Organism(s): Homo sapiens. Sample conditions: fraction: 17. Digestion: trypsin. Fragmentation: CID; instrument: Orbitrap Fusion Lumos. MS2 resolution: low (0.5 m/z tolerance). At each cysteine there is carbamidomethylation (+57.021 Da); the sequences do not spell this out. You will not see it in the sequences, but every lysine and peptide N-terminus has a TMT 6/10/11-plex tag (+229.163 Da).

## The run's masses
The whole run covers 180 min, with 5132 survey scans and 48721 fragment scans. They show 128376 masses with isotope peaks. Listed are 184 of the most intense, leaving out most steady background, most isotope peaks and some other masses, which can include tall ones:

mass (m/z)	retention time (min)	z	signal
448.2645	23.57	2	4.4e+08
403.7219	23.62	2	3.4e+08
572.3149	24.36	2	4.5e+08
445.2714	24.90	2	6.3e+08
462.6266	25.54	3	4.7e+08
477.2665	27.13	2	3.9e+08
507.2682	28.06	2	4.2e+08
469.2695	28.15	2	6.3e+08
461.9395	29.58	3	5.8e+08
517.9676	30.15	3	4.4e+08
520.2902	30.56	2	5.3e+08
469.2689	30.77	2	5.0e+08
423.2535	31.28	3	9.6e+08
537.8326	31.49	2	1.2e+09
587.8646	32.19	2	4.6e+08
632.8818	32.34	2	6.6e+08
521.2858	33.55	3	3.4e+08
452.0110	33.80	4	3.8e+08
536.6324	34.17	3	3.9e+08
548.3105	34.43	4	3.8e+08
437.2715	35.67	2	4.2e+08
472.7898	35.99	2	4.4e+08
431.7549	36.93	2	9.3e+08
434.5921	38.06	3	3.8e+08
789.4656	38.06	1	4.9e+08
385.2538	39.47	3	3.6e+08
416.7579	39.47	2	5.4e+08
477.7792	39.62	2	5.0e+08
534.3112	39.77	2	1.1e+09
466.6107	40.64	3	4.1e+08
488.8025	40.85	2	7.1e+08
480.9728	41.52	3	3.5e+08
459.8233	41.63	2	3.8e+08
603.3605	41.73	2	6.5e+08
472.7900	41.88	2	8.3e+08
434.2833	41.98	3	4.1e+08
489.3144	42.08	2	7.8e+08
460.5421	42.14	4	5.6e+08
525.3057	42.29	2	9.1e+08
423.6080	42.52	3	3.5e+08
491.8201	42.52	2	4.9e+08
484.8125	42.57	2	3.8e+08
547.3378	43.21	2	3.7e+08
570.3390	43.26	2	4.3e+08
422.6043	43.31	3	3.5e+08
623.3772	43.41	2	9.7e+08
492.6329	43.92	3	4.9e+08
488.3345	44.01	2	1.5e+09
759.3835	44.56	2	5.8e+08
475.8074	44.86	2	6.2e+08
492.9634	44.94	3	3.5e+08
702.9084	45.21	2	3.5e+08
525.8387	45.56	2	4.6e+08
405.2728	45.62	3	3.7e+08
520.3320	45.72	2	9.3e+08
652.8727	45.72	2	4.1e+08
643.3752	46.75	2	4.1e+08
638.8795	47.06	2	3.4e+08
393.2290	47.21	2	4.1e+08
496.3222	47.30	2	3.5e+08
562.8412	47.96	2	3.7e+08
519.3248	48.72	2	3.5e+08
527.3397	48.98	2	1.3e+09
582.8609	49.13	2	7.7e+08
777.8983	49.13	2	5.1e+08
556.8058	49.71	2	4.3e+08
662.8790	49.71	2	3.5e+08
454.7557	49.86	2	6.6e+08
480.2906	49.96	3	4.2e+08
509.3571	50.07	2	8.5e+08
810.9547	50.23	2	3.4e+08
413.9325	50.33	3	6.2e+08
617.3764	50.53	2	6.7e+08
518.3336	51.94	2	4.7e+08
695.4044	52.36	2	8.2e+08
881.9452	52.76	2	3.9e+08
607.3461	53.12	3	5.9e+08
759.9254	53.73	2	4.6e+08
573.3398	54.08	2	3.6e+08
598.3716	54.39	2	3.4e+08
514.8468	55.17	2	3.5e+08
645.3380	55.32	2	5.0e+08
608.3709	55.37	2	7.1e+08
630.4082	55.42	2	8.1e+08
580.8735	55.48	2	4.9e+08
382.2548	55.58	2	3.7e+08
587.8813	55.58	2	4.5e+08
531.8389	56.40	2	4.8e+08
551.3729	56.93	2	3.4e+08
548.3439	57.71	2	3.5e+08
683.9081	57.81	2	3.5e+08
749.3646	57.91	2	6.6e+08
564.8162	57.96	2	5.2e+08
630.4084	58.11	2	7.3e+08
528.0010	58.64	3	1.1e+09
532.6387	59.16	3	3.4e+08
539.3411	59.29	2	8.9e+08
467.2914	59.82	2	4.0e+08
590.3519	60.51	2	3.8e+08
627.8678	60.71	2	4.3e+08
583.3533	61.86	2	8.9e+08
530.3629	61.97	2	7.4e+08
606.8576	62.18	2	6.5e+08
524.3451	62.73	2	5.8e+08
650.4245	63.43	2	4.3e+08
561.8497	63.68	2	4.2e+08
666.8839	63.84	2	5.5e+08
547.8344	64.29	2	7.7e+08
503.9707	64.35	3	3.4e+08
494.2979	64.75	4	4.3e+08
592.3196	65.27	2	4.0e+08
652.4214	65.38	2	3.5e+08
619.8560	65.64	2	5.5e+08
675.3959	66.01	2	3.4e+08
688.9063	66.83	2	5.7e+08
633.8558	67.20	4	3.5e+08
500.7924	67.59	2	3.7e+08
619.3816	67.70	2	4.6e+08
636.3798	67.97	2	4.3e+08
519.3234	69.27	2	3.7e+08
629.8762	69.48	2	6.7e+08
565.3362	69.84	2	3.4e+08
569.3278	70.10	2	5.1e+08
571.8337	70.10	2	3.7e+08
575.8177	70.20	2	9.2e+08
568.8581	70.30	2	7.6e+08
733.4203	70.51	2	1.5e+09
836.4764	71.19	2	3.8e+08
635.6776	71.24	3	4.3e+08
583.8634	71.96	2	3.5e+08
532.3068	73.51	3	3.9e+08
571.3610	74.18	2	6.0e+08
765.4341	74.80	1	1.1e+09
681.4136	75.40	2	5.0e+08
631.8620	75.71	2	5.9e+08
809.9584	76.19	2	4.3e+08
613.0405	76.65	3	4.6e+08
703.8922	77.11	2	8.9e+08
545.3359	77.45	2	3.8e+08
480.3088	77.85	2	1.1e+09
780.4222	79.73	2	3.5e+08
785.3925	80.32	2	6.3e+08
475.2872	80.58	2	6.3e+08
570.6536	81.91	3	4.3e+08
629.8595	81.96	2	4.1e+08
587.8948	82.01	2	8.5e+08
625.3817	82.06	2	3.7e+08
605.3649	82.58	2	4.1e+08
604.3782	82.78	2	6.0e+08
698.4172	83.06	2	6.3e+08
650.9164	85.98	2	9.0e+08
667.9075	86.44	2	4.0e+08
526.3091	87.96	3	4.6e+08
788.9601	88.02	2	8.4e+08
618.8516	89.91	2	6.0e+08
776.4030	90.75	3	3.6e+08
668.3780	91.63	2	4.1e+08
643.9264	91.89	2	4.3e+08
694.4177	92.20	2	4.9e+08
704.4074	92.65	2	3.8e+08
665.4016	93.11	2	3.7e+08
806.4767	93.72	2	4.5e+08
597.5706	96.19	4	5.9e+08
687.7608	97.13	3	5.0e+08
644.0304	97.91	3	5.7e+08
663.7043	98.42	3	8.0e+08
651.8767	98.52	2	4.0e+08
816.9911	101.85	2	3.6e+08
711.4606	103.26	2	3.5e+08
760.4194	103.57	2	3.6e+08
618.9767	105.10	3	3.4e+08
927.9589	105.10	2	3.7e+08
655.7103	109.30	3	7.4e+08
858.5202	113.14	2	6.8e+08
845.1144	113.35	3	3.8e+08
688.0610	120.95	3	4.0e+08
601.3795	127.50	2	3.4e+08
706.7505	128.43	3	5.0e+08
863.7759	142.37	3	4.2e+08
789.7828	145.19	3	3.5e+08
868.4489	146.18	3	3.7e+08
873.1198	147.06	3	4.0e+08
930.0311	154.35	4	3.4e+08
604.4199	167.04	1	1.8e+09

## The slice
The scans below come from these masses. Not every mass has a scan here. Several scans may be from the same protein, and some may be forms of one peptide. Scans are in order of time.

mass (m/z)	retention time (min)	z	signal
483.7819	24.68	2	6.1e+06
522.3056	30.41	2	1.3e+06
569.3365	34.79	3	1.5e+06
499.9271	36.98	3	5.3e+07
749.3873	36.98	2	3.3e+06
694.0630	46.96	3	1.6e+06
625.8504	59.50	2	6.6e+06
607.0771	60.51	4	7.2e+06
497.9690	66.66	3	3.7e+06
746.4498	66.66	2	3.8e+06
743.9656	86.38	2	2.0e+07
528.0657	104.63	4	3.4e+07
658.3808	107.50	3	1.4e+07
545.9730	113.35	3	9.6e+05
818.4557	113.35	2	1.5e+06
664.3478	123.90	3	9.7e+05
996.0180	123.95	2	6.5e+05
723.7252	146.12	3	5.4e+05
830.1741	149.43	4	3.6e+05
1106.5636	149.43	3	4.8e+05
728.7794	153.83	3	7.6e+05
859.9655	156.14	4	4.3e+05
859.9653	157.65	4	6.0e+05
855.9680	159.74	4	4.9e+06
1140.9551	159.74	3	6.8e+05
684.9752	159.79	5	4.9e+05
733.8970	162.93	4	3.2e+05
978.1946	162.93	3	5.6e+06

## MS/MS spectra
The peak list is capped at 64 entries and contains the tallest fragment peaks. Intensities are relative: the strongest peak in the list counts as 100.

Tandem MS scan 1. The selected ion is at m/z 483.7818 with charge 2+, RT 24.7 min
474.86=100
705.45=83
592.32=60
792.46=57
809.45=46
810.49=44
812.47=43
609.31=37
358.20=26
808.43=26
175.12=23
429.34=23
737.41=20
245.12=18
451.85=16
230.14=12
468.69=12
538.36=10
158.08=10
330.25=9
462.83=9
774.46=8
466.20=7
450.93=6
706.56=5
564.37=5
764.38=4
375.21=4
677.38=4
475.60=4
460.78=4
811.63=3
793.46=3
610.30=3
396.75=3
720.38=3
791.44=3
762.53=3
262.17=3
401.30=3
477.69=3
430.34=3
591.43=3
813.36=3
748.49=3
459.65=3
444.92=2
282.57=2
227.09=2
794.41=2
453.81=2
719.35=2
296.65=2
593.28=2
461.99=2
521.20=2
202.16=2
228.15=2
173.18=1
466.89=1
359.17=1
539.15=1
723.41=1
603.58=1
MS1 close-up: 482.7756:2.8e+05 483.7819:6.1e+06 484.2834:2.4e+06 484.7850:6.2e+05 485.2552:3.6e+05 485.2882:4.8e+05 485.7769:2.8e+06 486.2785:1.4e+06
Identified fragments: no ion series assigned
Peptide: no peptide assigned

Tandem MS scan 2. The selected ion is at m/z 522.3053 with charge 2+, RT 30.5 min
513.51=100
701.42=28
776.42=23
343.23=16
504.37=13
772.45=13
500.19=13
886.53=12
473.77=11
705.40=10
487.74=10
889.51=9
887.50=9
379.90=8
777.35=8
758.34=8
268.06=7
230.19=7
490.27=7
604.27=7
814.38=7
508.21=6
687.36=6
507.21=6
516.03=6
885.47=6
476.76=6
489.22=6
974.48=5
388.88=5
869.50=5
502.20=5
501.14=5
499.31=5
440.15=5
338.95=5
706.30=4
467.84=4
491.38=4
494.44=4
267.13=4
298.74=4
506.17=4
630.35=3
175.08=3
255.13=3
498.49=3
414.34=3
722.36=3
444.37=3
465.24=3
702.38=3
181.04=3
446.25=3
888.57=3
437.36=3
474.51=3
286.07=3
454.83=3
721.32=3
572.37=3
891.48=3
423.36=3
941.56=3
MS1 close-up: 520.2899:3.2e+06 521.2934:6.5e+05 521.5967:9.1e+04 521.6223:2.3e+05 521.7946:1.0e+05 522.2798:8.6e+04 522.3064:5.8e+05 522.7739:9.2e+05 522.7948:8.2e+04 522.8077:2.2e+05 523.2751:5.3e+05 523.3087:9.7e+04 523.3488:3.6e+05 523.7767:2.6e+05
Identified fragments: 175.08 = y1 +R, 630.35 = y6, 414.34 = b2 +LA, 572.37 = b4 +GT, 772.45 = b6 +EA, 869.50 = b7 +P, 255.13 = y2-NH3, 343.23 = y3 or b1, 701.42 = y7 or b5, 513.51 = p-H2O 2+
Peptide: LAGTEAPR (fairly confident, 95%)

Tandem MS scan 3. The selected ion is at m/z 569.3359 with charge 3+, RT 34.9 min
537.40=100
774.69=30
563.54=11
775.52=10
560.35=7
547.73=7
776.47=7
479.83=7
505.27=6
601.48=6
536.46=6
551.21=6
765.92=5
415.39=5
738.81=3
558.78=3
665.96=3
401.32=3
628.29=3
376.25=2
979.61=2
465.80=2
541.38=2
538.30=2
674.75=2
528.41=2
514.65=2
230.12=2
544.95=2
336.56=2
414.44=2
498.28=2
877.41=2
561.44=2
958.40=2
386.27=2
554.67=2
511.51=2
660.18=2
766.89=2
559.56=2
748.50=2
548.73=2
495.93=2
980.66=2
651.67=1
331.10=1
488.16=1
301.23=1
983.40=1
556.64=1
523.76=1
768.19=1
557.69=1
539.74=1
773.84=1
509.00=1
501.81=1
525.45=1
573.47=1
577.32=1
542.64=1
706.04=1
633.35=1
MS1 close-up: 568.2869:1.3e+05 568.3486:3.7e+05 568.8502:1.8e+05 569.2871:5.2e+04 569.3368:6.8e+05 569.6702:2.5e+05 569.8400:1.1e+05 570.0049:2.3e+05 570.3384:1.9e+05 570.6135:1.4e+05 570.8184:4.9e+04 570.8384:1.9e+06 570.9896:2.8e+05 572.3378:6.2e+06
Identified fragments: 376.25 = y1 +K, 505.27 = y2 +E, 560.35 = y7 2+, 415.39 = b3 2+ +KLE, 479.83 = b4 2+ +E, 601.48 = b6 2+ +NE, 665.96 = b7 2+ +E, 563.54 = p-H2O 3+
Peptide: KLEENEEK (confident, 99%)

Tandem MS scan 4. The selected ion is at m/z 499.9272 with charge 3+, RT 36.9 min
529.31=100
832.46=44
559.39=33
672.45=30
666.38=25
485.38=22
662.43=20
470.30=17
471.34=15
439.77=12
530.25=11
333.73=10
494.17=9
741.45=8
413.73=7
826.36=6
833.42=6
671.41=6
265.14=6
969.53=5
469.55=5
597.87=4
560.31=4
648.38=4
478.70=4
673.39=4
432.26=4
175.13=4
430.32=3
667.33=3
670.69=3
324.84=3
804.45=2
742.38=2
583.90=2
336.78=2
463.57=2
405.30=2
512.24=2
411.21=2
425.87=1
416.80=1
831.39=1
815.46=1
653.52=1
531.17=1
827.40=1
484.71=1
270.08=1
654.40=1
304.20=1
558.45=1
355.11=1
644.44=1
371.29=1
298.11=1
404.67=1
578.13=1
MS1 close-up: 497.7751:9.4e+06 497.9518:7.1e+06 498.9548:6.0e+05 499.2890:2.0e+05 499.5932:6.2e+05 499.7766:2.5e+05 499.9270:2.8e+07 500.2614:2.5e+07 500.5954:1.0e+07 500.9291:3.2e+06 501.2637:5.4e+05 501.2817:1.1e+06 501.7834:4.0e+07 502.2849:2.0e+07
Identified fragments: 175.13 = y1 +R, 432.26 = y3 +QE, 529.31 = y4 +P, 265.14 = y4 2+, 666.38 = y5 +H, 333.73 = y5 2+, 826.36 = y6 +C, 413.73 = y6 2+, 470.30 = y7 2+ +I, 430.32 = b2 +SL, 559.39 = b3 +E, 672.45 = b4 +I, 832.46 = b5 +C, 969.53 = b6 +H, 485.38 = b6 2+, 597.87 = b8 2+ +PQ, 662.43 = b9 2+ +E, 648.38 = y5-H2O, 324.84 = y5-H2O 2+, 494.17 = p-H2O 3+, 530.25 = y4 iso1, 560.31 = b3 iso1, 667.33 = y5 iso1, 673.39 = b4 iso1, 827.40 = y6 iso1, 833.42 = b5 iso1
Peptide: SLEICHPQER (confident, 99%)

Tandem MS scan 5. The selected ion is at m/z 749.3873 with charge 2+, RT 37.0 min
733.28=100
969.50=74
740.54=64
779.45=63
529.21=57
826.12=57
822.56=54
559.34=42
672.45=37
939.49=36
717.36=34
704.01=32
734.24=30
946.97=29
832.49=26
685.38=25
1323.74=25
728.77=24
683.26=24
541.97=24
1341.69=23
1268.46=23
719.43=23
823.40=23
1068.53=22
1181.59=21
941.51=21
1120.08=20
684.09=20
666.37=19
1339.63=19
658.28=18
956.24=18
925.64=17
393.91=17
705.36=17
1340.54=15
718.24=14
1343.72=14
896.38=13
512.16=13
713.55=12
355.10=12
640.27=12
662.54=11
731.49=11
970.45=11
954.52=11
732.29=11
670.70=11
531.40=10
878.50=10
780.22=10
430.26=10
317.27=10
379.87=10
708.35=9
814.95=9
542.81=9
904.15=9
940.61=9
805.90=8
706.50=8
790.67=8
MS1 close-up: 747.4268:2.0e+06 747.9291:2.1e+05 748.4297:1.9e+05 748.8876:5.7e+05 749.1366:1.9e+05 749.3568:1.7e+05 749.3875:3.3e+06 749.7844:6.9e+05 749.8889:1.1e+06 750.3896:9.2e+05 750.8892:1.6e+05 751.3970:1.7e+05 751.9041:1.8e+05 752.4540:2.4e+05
Same neutral mass as scan 4, at another charge and at about the same time. Shared peaks include scan 4's b2, b3, b4, b5, b6, b9 2+, y4 and y5.
Identified fragments: 529.21 = y4, 666.37 = y5 +H, 939.49 = y7 +IC, 1068.53 = y8 +E, 1181.59 = y9 +L, 317.27 = b1 +S, 430.26 = b2 +L, 559.34 = b3 +E, 672.45 = b4 +I, 832.49 = b5 +C, 969.50 = b6 +H, 1323.74 = b9 +PQE, 662.54 = b9 2+, 531.40 = a3, 941.51 = a6, 740.54 = p-H2O 2+, 940.61 = y7 iso1, 970.45 = b6 iso1
Peptide: SLEICHPQER (confident, 99%)

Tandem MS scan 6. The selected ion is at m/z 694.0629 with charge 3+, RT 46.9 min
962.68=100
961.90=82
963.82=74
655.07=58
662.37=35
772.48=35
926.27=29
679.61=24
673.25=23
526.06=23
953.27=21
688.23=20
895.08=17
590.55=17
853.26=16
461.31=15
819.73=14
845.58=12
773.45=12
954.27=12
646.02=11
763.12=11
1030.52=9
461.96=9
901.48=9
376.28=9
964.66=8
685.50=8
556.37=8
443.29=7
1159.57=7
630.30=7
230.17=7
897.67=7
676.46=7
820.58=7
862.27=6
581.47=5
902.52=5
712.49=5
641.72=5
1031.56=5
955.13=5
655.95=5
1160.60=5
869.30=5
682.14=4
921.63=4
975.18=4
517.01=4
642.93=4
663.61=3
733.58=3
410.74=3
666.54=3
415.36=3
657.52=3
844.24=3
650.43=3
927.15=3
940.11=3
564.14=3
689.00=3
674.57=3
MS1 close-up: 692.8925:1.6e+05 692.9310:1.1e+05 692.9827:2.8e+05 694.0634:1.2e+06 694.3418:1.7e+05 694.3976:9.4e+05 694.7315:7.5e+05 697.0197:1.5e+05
Identified fragments: 376.28 = y1 +K, 733.58 = y2 +K, 410.74 = y3 2+ +S, 921.63 = y4 +T, 461.31 = y4 2+, 526.06 = y5 2+ +E, 590.55 = y6 2+ +E, 655.07 = y7 2+ +E, 712.49 = y8 2+ +D, 763.12 = y9 2+ +T, 819.73 = y10 2+ +I, 897.67 = y12 2+ +GV, 443.29 = b3 +GGV, 556.37 = b4 +I, 657.52 = b5 +T, 772.48 = b6 +D, 901.48 = b7 +E, 1030.52 = b8 +E, 1159.57 = b9 +E, 674.57 = b11 2+ +TS, 853.26 = b12 2+ +K, 646.02 = y7-H2O 2+, 415.36 = a3, 688.23 = p-H2O 3+, 773.45 = b6 iso1, 902.52 = b7 iso1, 1031.56 = b8 iso1, 1160.60 = b9 iso1
Peptide: GGVITDEEETSKK (confident, 99%)

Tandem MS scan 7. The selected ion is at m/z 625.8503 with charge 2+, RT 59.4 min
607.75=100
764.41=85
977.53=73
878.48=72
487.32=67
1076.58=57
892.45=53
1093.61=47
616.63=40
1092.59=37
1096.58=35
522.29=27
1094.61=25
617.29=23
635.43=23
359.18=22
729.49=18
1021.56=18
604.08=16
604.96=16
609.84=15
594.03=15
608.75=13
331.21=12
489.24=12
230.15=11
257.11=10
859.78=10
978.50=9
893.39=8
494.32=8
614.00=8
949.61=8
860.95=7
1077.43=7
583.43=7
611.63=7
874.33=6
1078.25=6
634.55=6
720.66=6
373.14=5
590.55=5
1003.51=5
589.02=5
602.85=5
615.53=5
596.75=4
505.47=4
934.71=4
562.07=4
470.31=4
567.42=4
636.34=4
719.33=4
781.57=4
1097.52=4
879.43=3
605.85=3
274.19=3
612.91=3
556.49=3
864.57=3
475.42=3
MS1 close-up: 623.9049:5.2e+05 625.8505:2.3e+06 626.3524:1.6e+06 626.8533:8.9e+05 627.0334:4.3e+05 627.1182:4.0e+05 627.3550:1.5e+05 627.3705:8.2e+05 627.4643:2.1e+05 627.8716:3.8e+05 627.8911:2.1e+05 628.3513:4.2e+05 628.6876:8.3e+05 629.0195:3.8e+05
Identified fragments: 274.19 = y2 +VR, 373.14 = y3 +V, 487.32 = y4 +N, 729.49 = y6 +IE, 892.45 = y7 +Y, 359.18 = b1 +E, 522.29 = b2 +Y, 635.43 = b3 +I, 764.41 = b4 +E, 878.48 = b5 +N, 977.53 = b6 +V, 1076.58 = b7 +V, 257.11 = y2-NH3, 470.31 = y4-NH3, 331.21 = a1, 494.32 = a2, 949.61 = a6, 616.63 = p-H2O 2+, 636.34 = b3 iso1, 879.43 = b5 iso1, 893.39 = y7 iso1, 978.50 = b6 iso1, 1077.43 = b7 iso1
Peptide: EYIENVVR (confident, 99%)

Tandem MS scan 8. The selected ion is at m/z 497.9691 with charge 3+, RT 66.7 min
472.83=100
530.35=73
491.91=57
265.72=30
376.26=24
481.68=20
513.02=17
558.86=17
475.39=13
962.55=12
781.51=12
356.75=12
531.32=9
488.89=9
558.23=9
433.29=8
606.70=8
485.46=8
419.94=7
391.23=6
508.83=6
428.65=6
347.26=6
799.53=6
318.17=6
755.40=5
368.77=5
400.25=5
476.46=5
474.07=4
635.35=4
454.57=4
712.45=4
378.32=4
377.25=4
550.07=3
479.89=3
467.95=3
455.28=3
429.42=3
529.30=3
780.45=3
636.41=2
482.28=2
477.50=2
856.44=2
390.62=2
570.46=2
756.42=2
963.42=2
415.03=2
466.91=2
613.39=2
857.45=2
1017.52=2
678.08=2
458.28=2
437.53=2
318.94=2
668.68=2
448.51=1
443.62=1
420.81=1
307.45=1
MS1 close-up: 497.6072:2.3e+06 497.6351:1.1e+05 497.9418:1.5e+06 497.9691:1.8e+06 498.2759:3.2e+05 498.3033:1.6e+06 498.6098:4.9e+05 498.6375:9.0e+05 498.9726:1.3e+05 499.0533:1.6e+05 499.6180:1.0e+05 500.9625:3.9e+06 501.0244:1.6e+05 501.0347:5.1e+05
Identified fragments: 376.26 = y1 +K, 433.29 = y2 +G, 530.35 = y3 +P, 265.72 = y3 2+, 780.45 = y5 +SY, 613.39 = b4, 712.45 = b5 +V, 356.75 = b5 2+, 799.53 = b6 +S, 400.25 = b6 2+, 962.55 = b7 +Y, 481.68 = b7 2+, 558.86 = b9 2+ +PG, 781.51 = b6-H2O, 472.83 = b7-H2O 2+, 491.91 = p-H2O 3+, 377.25 = y1 iso1, 531.32 = y3 iso1, 963.42 = b7 iso1
Peptide: AAQLVSYPGK (confident, 99%)

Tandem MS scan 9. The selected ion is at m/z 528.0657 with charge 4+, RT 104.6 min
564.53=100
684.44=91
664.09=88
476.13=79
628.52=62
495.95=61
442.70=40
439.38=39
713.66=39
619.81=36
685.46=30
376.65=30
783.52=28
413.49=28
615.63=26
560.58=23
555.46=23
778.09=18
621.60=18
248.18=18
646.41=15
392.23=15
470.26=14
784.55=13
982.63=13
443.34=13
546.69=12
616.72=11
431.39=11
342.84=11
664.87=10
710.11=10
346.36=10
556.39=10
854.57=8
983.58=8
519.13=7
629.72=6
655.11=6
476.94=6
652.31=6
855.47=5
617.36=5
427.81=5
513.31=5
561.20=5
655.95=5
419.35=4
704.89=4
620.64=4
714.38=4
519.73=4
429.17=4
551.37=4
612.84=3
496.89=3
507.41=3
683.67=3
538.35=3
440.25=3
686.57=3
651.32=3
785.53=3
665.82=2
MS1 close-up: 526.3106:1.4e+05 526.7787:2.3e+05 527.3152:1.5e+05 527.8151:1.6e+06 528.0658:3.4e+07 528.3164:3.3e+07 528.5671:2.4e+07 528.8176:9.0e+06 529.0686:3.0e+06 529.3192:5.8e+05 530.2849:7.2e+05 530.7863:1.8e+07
Identified fragments: no ion series assigned
Peptide: unassigned

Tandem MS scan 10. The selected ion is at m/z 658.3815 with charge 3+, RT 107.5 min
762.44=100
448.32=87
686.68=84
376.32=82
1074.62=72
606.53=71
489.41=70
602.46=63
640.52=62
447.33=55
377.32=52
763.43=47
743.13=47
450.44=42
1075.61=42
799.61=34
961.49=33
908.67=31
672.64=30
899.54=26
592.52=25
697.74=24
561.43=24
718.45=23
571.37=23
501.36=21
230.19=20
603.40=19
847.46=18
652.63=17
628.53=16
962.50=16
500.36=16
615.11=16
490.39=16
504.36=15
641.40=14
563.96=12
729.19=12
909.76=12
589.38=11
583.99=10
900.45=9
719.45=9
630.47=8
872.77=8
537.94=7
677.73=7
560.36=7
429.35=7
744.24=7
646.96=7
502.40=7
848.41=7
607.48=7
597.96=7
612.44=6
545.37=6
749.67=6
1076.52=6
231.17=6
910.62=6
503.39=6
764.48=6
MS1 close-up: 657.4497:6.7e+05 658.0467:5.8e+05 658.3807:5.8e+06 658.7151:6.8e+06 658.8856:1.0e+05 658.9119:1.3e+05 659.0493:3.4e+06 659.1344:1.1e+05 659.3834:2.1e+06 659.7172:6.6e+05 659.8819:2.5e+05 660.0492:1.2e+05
Identified fragments: 376.32 = y1 +K, 489.41 = y2 +I, 602.46 = y3 +I, 762.44 = y4 +C, 899.54 = y5 +H, 450.44 = y5 2+, 563.96 = y7 2+ +NL, 628.53 = y8 2+ +E, 749.67 = y10 2+ +IE, 500.36 = y10 3+, 589.38 = b3 +FVI, 718.45 = b4 +E, 847.46 = b5 +E, 961.49 = b6 +N, 1074.62 = b7 +L, 537.94 = b7 2+, 606.53 = b8 2+ +H, 686.68 = b9 2+ +C, 743.13 = b10 2+ +I, 799.61 = b11 2+ +I, 571.37 = b3-H2O, 448.32 = a2, 561.43 = a3, 652.63 = p-H2O 3+, 490.39 = y2 iso1, 603.40 = y3 iso1, 719.45 = b4 iso1, 763.43 = y4 iso1, 848.41 = b5 iso1, 900.45 = y5 iso1, 962.50 = b6 iso1, 1075.61 = b7 iso1
Peptide: FVIEENLHCIIK (confident, 99%)

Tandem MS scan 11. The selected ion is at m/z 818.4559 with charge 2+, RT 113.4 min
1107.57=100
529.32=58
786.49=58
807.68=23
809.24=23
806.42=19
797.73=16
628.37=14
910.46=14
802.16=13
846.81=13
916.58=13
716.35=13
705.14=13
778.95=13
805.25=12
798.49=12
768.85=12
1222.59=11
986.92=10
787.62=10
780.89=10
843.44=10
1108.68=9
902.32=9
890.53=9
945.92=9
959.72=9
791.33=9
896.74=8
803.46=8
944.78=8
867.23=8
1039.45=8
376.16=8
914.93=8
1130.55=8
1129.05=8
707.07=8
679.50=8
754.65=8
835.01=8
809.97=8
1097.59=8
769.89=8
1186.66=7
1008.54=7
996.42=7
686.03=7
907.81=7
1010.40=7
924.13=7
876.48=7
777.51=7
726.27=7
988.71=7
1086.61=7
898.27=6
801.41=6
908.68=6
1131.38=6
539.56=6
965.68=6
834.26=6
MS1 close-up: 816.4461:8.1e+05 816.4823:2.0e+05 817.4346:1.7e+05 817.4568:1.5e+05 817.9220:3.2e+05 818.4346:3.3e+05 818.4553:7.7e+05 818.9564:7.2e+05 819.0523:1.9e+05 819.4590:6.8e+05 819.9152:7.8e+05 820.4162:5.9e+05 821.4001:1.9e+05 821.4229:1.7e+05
Identified fragments: 726.27 = y5, 1107.57 = y10, 1222.59 = y11 +D, 529.32 = b3 +ALD, 910.46 = b8, 1186.66 = b10 +YL, 679.50 = b5-H2O, 1108.68 = y10 iso1
Peptide: ALDPAAAAYLFQR (confident, 99%)

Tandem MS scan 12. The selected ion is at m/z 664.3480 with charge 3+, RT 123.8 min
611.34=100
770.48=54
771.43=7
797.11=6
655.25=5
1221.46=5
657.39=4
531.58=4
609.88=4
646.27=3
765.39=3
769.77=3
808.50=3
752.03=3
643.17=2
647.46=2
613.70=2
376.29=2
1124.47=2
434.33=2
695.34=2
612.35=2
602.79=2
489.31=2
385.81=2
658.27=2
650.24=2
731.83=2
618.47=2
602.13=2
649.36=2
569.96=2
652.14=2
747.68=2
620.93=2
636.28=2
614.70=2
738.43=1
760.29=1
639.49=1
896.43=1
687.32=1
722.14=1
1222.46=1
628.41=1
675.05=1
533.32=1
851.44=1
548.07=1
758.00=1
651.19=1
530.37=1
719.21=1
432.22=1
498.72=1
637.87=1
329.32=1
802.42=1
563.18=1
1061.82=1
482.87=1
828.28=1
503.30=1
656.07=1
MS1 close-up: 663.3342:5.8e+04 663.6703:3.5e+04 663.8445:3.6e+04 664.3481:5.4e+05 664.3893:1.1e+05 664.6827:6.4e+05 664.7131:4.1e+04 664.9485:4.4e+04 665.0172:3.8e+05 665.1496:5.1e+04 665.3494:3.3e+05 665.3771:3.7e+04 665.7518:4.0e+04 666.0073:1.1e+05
Identified fragments: 765.39 = y6, 1124.47 = y9 +PMM, 1221.46 = y10 +P, 611.34 = y10 2+, 657.39 = b4, 770.48 = b5 +I, 752.03 = y13-H2O 2+, 808.50 = y14-H2O 2+, 658.27 = b4 iso1, 1222.46 = y10 iso1
Peptide: QLSVIPPMMFDAEQR (confident, 99%)

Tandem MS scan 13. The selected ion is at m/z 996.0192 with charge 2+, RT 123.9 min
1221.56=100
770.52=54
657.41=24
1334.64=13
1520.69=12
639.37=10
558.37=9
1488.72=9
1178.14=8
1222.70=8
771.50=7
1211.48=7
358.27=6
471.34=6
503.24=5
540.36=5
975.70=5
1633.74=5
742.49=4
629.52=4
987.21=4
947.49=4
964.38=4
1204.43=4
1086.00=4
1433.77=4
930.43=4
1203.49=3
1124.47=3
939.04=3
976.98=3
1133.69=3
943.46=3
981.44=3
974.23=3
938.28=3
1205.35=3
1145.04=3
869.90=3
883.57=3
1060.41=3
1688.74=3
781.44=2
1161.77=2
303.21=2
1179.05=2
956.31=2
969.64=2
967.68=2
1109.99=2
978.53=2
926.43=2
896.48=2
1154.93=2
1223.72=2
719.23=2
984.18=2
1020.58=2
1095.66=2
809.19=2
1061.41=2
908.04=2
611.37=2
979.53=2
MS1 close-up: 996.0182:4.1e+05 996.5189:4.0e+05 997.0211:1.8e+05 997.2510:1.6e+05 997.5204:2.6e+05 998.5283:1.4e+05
The same neutral mass as scan 12, at another charge and at about the same time. The peaks in common include that scan's b4, b5, y9 and y10.
Identified fragments: 303.21 = y2 +QR, 503.24 = y4 +AE, 896.48 = y7 +MFD, 1124.47 = y9 +PM, 1221.56 = y10 +P, 1334.64 = y11 +I, 1433.77 = y12 +V, 1520.69 = y13 +S, 1633.74 = y14 +L, 358.27 = b1 +Q, 471.34 = b2 +L, 558.37 = b3 +S, 657.41 = b4 +V, 770.52 = b5 +I, 1095.66 = b8 +PPM, 1488.72 = b11 +MFD, 1688.74 = b13 +AE, 1203.49 = y10-H2O, 1204.43 = y10-NH3, 540.36 = b3-H2O, 639.37 = b4-H2O, 947.49 = b7-NH3, 629.52 = a4, 742.49 = a5, 987.21 = p-H2O 2+, 771.50 = b5 iso1, 1205.35 = y10-NH3 iso1, 1222.70 = y10 iso1
Peptide: QLSVIPPMMFDAEQR (confident, 99%)

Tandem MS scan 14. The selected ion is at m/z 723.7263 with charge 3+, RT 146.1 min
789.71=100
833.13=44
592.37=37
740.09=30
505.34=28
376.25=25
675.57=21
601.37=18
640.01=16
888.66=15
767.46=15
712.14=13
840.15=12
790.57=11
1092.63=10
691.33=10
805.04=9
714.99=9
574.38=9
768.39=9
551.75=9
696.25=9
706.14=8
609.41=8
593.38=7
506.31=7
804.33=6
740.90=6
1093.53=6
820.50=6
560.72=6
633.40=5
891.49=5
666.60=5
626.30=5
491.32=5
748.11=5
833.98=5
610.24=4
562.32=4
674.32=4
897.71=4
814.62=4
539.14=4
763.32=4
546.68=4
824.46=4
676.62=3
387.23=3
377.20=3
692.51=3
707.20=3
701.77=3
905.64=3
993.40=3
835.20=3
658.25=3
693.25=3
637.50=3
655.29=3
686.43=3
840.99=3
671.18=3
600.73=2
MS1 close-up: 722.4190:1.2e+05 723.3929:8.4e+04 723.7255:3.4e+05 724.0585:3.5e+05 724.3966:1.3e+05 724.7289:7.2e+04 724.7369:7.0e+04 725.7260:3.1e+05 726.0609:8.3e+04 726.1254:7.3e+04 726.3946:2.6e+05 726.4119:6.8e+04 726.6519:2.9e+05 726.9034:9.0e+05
Identified fragments: 376.25 = y1 +K, 505.34 = y2 +E, 592.37 = y3 +S, 691.33 = y4 +V, 820.50 = y5 +E, 891.49 = y6 +A, 767.46 = b4, 1092.63 = b7 +PEV, 640.01 = b8 2+ +W, 675.57 = b9 2+ +A, 740.09 = b10 2+ +E, 789.71 = b11 2+ +V, 833.13 = b12 2+ +S, 574.38 = y3-H2O, 888.66 = b13-H2O 2+, 377.20 = y1 iso1, 506.31 = y2 iso1, 593.38 = y3 iso1, 692.51 = y4 iso1, 768.39 = b4 iso1, 1093.53 = b7 iso1
Peptide: YNFIPEVWAEVSEK (confident, 99%)

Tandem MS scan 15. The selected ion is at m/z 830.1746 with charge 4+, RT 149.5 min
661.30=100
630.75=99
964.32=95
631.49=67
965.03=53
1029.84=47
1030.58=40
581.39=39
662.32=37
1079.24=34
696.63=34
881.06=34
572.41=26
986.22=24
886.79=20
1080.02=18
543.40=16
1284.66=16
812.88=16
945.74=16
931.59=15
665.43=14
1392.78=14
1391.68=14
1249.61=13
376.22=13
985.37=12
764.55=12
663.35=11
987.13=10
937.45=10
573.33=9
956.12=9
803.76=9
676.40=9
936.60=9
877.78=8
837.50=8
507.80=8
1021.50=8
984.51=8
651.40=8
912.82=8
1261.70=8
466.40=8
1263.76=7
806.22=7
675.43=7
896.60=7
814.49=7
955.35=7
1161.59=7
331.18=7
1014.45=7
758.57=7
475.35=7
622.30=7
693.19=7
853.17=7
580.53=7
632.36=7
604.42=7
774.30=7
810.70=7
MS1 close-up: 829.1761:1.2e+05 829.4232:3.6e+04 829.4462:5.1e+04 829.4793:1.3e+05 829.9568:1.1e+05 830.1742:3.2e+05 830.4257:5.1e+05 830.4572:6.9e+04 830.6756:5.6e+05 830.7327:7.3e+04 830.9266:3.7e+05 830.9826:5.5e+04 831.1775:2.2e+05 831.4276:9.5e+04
Identified fragments: 661.30 = y5, 774.30 = y6 +L, 665.43 = y11 2+, 758.57 = y13 2+ +SV, 964.32 = y16 2+ +PWQ, 1029.84 = y17 2+ +M, 1079.24 = y18 2+ +V, 543.40 = b3 +TVL, 931.59 = b7, 1161.59 = b9 +TE, 581.39 = b9 2+, 1391.68 = b11 +VM, 696.63 = b11 2+, 945.74 = b15 2+, 936.60 = b15-H2O 2+, 986.22 = b16-H2O 2+, 1263.76 = b21-H2O 2+, 662.32 = y5 iso1, 1392.78 = b11 iso1
Peptide: TVLSPGFTEVMPWQSVPLEESLPTCQR (fairly confident, 90%)

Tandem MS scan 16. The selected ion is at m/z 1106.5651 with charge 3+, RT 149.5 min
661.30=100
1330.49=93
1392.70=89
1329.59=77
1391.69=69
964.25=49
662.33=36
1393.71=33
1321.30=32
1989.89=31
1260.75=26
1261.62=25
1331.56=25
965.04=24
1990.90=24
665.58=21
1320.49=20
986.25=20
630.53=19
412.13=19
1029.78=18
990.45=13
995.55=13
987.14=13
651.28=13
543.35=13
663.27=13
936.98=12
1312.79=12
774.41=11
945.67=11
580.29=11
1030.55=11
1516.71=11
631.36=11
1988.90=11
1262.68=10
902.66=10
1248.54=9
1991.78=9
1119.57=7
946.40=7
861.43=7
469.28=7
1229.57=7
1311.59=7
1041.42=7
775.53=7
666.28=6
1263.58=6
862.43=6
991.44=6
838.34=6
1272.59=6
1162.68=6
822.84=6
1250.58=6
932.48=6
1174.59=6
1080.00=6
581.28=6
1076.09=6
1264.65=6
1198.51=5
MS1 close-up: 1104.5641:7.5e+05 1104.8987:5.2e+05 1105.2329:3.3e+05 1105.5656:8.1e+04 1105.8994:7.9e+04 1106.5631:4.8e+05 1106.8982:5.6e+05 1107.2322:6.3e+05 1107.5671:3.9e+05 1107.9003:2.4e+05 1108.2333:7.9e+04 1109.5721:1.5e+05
The same neutral mass as scan 15, in a different charge state and at about the same time. Shared peaks include that scan's b3, b11, b15 2+, y5, y6, y11 2+, y16 2+ and y17 2+.
Identified fragments: 661.30 = y5, 774.41 = y6 +L, 861.43 = y7 +S, 990.45 = y8 +E, 1119.57 = y9 +E, 1329.59 = y11 +PL, 665.58 = y11 2+, 822.84 = y14 2+ +QSV, 964.25 = y16 2+ +PW, 1029.78 = y17 2+ +M, 543.35 = b3 +TVL, 630.53 = b4 +S, 1260.75 = b10, 1391.69 = b11 +M, 945.67 = b15 2+, 1988.90 = b16 +V, 1272.59 = b21 2+, 1311.59 = y11-H2O, 986.25 = b16-H2O 2+, 936.98 = b15-H2O 2+ or b15-NH3 2+, 631.36 = b4 iso1, 662.33 = y5 iso1, 775.53 = y6 iso1, 991.44 = y8 iso1, 1261.62 = b10 iso1
Peptide: TVLSPGFTEVMPWQSVPLEESLPTCQR (fairly confident, 90%)

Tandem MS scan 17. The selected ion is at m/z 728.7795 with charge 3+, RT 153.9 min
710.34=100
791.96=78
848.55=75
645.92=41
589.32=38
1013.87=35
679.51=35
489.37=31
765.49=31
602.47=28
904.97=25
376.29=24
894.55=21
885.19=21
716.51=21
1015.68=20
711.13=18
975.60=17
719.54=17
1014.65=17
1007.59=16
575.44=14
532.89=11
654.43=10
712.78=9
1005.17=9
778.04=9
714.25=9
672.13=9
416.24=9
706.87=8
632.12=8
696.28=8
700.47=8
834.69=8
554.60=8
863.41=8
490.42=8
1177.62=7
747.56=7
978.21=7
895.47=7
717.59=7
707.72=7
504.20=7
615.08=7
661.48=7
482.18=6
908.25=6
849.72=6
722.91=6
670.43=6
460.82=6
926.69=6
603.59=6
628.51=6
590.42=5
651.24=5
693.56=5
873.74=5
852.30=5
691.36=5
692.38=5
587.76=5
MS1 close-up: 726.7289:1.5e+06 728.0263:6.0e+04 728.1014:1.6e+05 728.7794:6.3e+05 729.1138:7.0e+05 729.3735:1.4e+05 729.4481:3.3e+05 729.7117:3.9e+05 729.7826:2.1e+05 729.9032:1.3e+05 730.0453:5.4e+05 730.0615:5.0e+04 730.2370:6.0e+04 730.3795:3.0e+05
Identified fragments: 376.29 = y1 +K, 489.37 = y2 +I, 602.47 = y3 +L, 765.49 = y4 +Y, 894.55 = y5 +E, 706.87 = y10 2+, 885.19 = y11 2+ +K, 416.24 = b2 +AD, 460.82 = b4 2+ +KF, 532.89 = b6 2+ +SG, 645.92 = b8 2+ +LL, 710.34 = b9 2+ +E, 791.96 = b10 2+ +Y, 848.55 = b11 2+ +L, 904.97 = b12 2+ +I, 747.56 = y4-H2O, 589.32 = b7 2+ or y8 2+, 1007.59 = y6 or b5, 490.42 = y2 iso1, 603.59 = y3 iso1, 895.47 = y5 iso1
Peptide: ADKFSGLLEYLIK (confident, 99%)

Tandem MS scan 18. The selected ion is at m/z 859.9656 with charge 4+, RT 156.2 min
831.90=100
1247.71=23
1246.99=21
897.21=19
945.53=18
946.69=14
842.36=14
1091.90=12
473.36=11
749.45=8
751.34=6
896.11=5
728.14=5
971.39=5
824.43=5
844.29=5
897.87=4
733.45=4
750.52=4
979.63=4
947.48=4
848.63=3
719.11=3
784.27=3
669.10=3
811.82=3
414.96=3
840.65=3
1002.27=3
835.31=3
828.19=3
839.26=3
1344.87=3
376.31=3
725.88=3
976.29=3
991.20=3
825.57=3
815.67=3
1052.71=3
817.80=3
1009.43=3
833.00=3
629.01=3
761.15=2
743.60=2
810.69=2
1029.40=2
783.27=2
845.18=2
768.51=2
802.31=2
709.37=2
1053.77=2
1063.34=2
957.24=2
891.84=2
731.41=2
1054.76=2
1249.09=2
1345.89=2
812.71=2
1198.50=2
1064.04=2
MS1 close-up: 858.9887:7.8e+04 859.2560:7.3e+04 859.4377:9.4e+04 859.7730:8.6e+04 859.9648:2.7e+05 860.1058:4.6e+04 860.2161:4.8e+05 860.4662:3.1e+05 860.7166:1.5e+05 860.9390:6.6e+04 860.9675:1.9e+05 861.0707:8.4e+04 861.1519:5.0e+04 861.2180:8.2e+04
Identified fragments: 1091.90 = y18 2+, 1246.99 = y22 2+, 831.90 = y22 3+, 1344.87 = y24 2+ +PV, 897.21 = y24 3+, 749.45 = b5, 945.53 = b7 +PV, 473.36 = b7 2+, 750.52 = b5 iso1
Peptide: ASFITPVPGGVGPM(+15.99)TVAMLMQSTVESAKR (doubtful, 35%); else ASFITPVPGGVGPMTVAM(+15.99)LMQSTVESAKR (doubtful, 30%); else ASFITPVPGGVGPMTVAMLM(+15.99)QSTVESAKR (doubtful, 20%)
The doubt is over which residue is modified.

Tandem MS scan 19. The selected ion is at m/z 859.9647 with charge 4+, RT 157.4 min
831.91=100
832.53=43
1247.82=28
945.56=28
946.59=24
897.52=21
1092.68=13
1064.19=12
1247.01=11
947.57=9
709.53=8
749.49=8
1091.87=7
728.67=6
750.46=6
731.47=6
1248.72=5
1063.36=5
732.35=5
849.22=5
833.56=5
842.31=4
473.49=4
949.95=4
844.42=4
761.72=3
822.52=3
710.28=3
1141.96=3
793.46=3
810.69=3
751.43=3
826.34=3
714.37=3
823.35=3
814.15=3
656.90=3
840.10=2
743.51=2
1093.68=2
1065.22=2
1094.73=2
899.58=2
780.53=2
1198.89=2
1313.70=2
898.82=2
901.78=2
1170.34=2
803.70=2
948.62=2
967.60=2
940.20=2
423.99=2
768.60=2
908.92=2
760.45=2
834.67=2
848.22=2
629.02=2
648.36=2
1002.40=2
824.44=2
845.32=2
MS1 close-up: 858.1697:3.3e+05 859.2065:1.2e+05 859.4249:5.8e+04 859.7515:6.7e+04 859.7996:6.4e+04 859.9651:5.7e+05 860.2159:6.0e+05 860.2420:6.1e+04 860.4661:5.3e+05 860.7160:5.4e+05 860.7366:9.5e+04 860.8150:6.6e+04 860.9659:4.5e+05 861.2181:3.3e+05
Identified fragments: 709.53 = y17 3+, 1247.01 = y22 2+, 831.91 = y22 3+, 648.36 = b4, 749.49 = b5 +T, 945.56 = b7 +PV, 731.47 = b5-H2O, 897.52 = b17-H2O 2+
Peptide: ASFITPVPGGVGPMTVAM(+15.99)LMQSTVESAKR (tentative, 40%); else ASFITPVPGGVGPMTVAMLM(+15.99)QSTVESAKR (tentative, 40%)
The doubt is over which residue is modified.

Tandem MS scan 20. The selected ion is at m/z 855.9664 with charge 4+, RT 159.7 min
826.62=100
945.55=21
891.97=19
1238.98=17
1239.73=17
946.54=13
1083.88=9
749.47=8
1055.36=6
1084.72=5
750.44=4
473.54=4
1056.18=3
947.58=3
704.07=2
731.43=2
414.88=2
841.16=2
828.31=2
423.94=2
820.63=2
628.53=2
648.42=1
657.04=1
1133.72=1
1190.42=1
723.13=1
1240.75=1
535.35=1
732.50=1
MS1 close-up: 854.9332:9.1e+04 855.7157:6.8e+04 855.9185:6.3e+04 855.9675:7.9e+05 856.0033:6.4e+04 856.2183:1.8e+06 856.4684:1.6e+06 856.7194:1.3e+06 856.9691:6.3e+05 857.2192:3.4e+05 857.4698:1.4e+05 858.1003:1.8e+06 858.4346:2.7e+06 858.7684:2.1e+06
Identified fragments: 841.16 = y13 2+, 1055.36 = y17 2+, 704.07 = y17 3+, 1083.88 = y18 2+ +G, 1238.98 = y22 2+, 891.97 = y24 3+ +PV, 535.35 = b3 +ASF, 648.42 = b4 +I, 749.47 = b5 +T, 945.55 = b7 +PV, 473.54 = b7 2+, 731.43 = b5-H2O, 732.50 = b5-H2O iso1, 750.44 = b5 iso1, 946.54 = b7 iso1
Peptide: ASFITPVPGGVGPMTVAMLMQSTVESAKR (fairly confident, 90%)

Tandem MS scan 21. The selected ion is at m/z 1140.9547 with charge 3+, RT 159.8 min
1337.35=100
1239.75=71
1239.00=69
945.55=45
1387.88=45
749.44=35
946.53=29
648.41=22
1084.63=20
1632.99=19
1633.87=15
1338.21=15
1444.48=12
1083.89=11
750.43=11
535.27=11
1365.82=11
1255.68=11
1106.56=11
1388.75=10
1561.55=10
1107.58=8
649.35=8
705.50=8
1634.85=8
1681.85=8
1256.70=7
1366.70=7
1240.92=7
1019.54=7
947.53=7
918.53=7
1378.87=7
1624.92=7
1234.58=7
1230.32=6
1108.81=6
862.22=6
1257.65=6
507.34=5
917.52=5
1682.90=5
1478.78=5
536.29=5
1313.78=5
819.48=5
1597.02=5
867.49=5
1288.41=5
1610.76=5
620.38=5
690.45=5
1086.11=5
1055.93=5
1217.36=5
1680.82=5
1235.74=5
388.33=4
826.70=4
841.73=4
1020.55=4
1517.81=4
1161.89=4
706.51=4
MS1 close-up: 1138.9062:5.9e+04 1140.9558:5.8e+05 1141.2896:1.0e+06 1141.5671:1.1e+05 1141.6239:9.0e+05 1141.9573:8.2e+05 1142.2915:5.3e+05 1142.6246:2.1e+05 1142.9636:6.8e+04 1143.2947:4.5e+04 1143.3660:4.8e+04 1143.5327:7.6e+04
The same neutral mass as scan 20, at another charge and at about the same time. The peaks in common include scan 20's b3, b4, b5, b7, y18 2+ and y22 2+.
Identified fragments: 690.45 = y4, 819.48 = y5 +E, 918.53 = y6 +V, 1106.56 = y8 +ST, 1234.58 = y9 +Q, 1365.82 = y10 +M, 1478.78 = y11 +L, 1680.82 = y13 +AM, 1083.89 = y18 2+, 1161.89 = y20 2+ +GV, 1239.00 = y22 2+ +PG, 1288.41 = y23 2+ +V, 1517.81 = y27 2+, 388.33 = b2 +AS, 535.27 = b3 +F, 648.41 = b4 +I, 749.44 = b5 +T, 945.55 = b7 +PV, 1255.68 = b11, 507.34 = a3, 620.38 = a4, 917.52 = a7, 536.29 = b3 iso1, 649.35 = b4 iso1, 750.43 = b5 iso1, 946.53 = b7 iso1, 1107.58 = y8 iso1, 1235.74 = y9 iso1, 1256.70 = b11 iso1, 1366.70 = y10 iso1
Peptide: ASFITPVPGGVGPMTVAMLMQSTVESAKR (confident, 99%)

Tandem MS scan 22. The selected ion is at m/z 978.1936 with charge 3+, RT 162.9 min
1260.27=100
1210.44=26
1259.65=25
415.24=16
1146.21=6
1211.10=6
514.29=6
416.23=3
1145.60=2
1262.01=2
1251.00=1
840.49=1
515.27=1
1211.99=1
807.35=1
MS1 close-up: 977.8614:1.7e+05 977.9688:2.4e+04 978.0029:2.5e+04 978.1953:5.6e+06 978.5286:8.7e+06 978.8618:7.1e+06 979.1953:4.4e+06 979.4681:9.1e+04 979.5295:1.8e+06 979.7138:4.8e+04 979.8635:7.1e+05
Identified fragments: 415.24 = y4, 514.29 = y5 +V, 1145.60 = b20 2+, 1210.44 = b21 2+ +E, 1259.65 = b22 2+ +V, 416.23 = y4 iso1, 515.27 = y5 iso1
Peptide: GPVVPAFALWDGELLTHSGLEVPEGL (tentative, 60%)

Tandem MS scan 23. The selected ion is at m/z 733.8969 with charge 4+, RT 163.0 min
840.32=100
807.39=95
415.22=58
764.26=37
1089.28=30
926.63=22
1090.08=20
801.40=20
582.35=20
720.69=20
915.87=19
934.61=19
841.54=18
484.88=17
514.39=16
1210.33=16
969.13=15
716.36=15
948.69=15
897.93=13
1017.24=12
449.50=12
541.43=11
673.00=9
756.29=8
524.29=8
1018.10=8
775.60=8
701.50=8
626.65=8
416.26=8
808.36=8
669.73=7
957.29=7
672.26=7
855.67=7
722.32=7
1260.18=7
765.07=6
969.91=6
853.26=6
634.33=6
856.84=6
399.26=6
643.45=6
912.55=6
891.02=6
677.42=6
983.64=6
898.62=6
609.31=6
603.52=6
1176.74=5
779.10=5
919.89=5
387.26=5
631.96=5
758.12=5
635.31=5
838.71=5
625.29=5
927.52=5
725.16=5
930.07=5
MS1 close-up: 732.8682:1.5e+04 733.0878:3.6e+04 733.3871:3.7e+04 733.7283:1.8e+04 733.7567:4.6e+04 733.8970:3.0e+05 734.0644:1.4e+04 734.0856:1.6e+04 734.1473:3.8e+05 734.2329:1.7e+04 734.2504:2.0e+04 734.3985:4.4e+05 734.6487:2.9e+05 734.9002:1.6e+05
Identified fragments: 415.22 = y4, 514.39 = y5 +V, 643.45 = y6 +E, 756.29 = y7 +L, 926.63 = y17 2+, 582.35 = b4, 449.50 = b7 2+ +PAF, 484.88 = b8 2+ +A, 541.43 = b9 2+ +L, 897.93 = b15 2+, 948.69 = b16 2+ +T, 1017.24 = b17 2+ +H, 1089.28 = b19 2+ +SG, 1210.33 = b21 2+ +LE, 625.29 = y6-H2O, 416.26 = y4 iso1
Peptide: GPVVPAFALWDGELLTHSGLEVPEGL (fairly confident, 90%)

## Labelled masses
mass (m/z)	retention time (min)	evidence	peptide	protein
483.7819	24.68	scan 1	unassigned	-
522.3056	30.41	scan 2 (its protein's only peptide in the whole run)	LAGTEAPR	ZNF174 (rests on one peptide)
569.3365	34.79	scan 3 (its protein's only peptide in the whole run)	KLEENEEK	FRMD6 (rests on one peptide)
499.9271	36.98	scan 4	SLEICHPQER	ACOT9
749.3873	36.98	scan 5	SLEICHPQER	ACOT9
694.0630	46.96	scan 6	GGVITDEEETSKK	POLE
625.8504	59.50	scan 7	EYIENVVR	SAMD9
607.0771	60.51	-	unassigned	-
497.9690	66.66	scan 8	AAQLVSYPGK	NCBP1
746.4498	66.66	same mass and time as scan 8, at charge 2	AAQLVSYPGK	NCBP1
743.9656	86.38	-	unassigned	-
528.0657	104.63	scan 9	unassigned	-
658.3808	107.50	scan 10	FVIEENLHCIIK	NCBP1
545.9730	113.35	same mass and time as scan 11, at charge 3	ALDPAAAAYLFQR	NCOR1
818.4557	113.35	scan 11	ALDPAAAAYLFQR	NCOR1
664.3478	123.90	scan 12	QLSVIPPMMFDAEQR	NCOR1
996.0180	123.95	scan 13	QLSVIPPMMFDAEQR	NCOR1
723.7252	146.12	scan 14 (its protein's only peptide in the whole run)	YNFIPEVWAEVSEK	CHEK2 (rests on one peptide)
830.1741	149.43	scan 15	TVLSPGFTEVMPWQSVPLEESLPTCQR	TOP3B
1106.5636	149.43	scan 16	TVLSPGFTEVMPWQSVPLEESLPTCQR	TOP3B
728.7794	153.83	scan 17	ADKFSGLLEYLIK	SAMD9
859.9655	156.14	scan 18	ASFITPVPGGVGPM(+15.99)TVAMLMQSTVESAKR (site uncertain)	MTHFD1
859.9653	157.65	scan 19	ASFITPVPGGVGPMTVAM(+15.99)LMQSTVESAKR (site uncertain)	MTHFD1
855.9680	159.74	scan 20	ASFITPVPGGVGPMTVAMLMQSTVESAKR	MTHFD1
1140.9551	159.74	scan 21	ASFITPVPGGVGPMTVAMLMQSTVESAKR	MTHFD1
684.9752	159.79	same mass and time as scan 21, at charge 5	ASFITPVPGGVGPMTVAMLMQSTVESAKR	MTHFD1
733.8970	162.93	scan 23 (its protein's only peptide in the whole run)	GPVVPAFALWDGELLTHSGLEVPEGL	SPRYD4 (rests on one peptide)
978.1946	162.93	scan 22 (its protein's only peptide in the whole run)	GPVVPAFALWDGELLTHSGLEVPEGL (uncertain)	SPRYD4, if the peptide is right (rests on one peptide)

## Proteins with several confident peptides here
- Scans 7 and 17: 2 peptides of Sterile alpha motif domain-containing protein 9 (SAMD9, Q5K651). These scans cover residues 895-902 and 1341-1353 of its 1589 residues.
- Scans 8 and 10: 2 peptides of Nuclear cap-binding protein subunit 1 (NCBP1, Q09161). These scans cover residues 312-323 and 333-342 of its 790 residues.
- Scans 11, 12 and 13: 2 peptides of Nuclear receptor corepressor 1 (NCOR1, O75376). These scans cover residues 399-413 and 1577-1589 of its 2440 residues.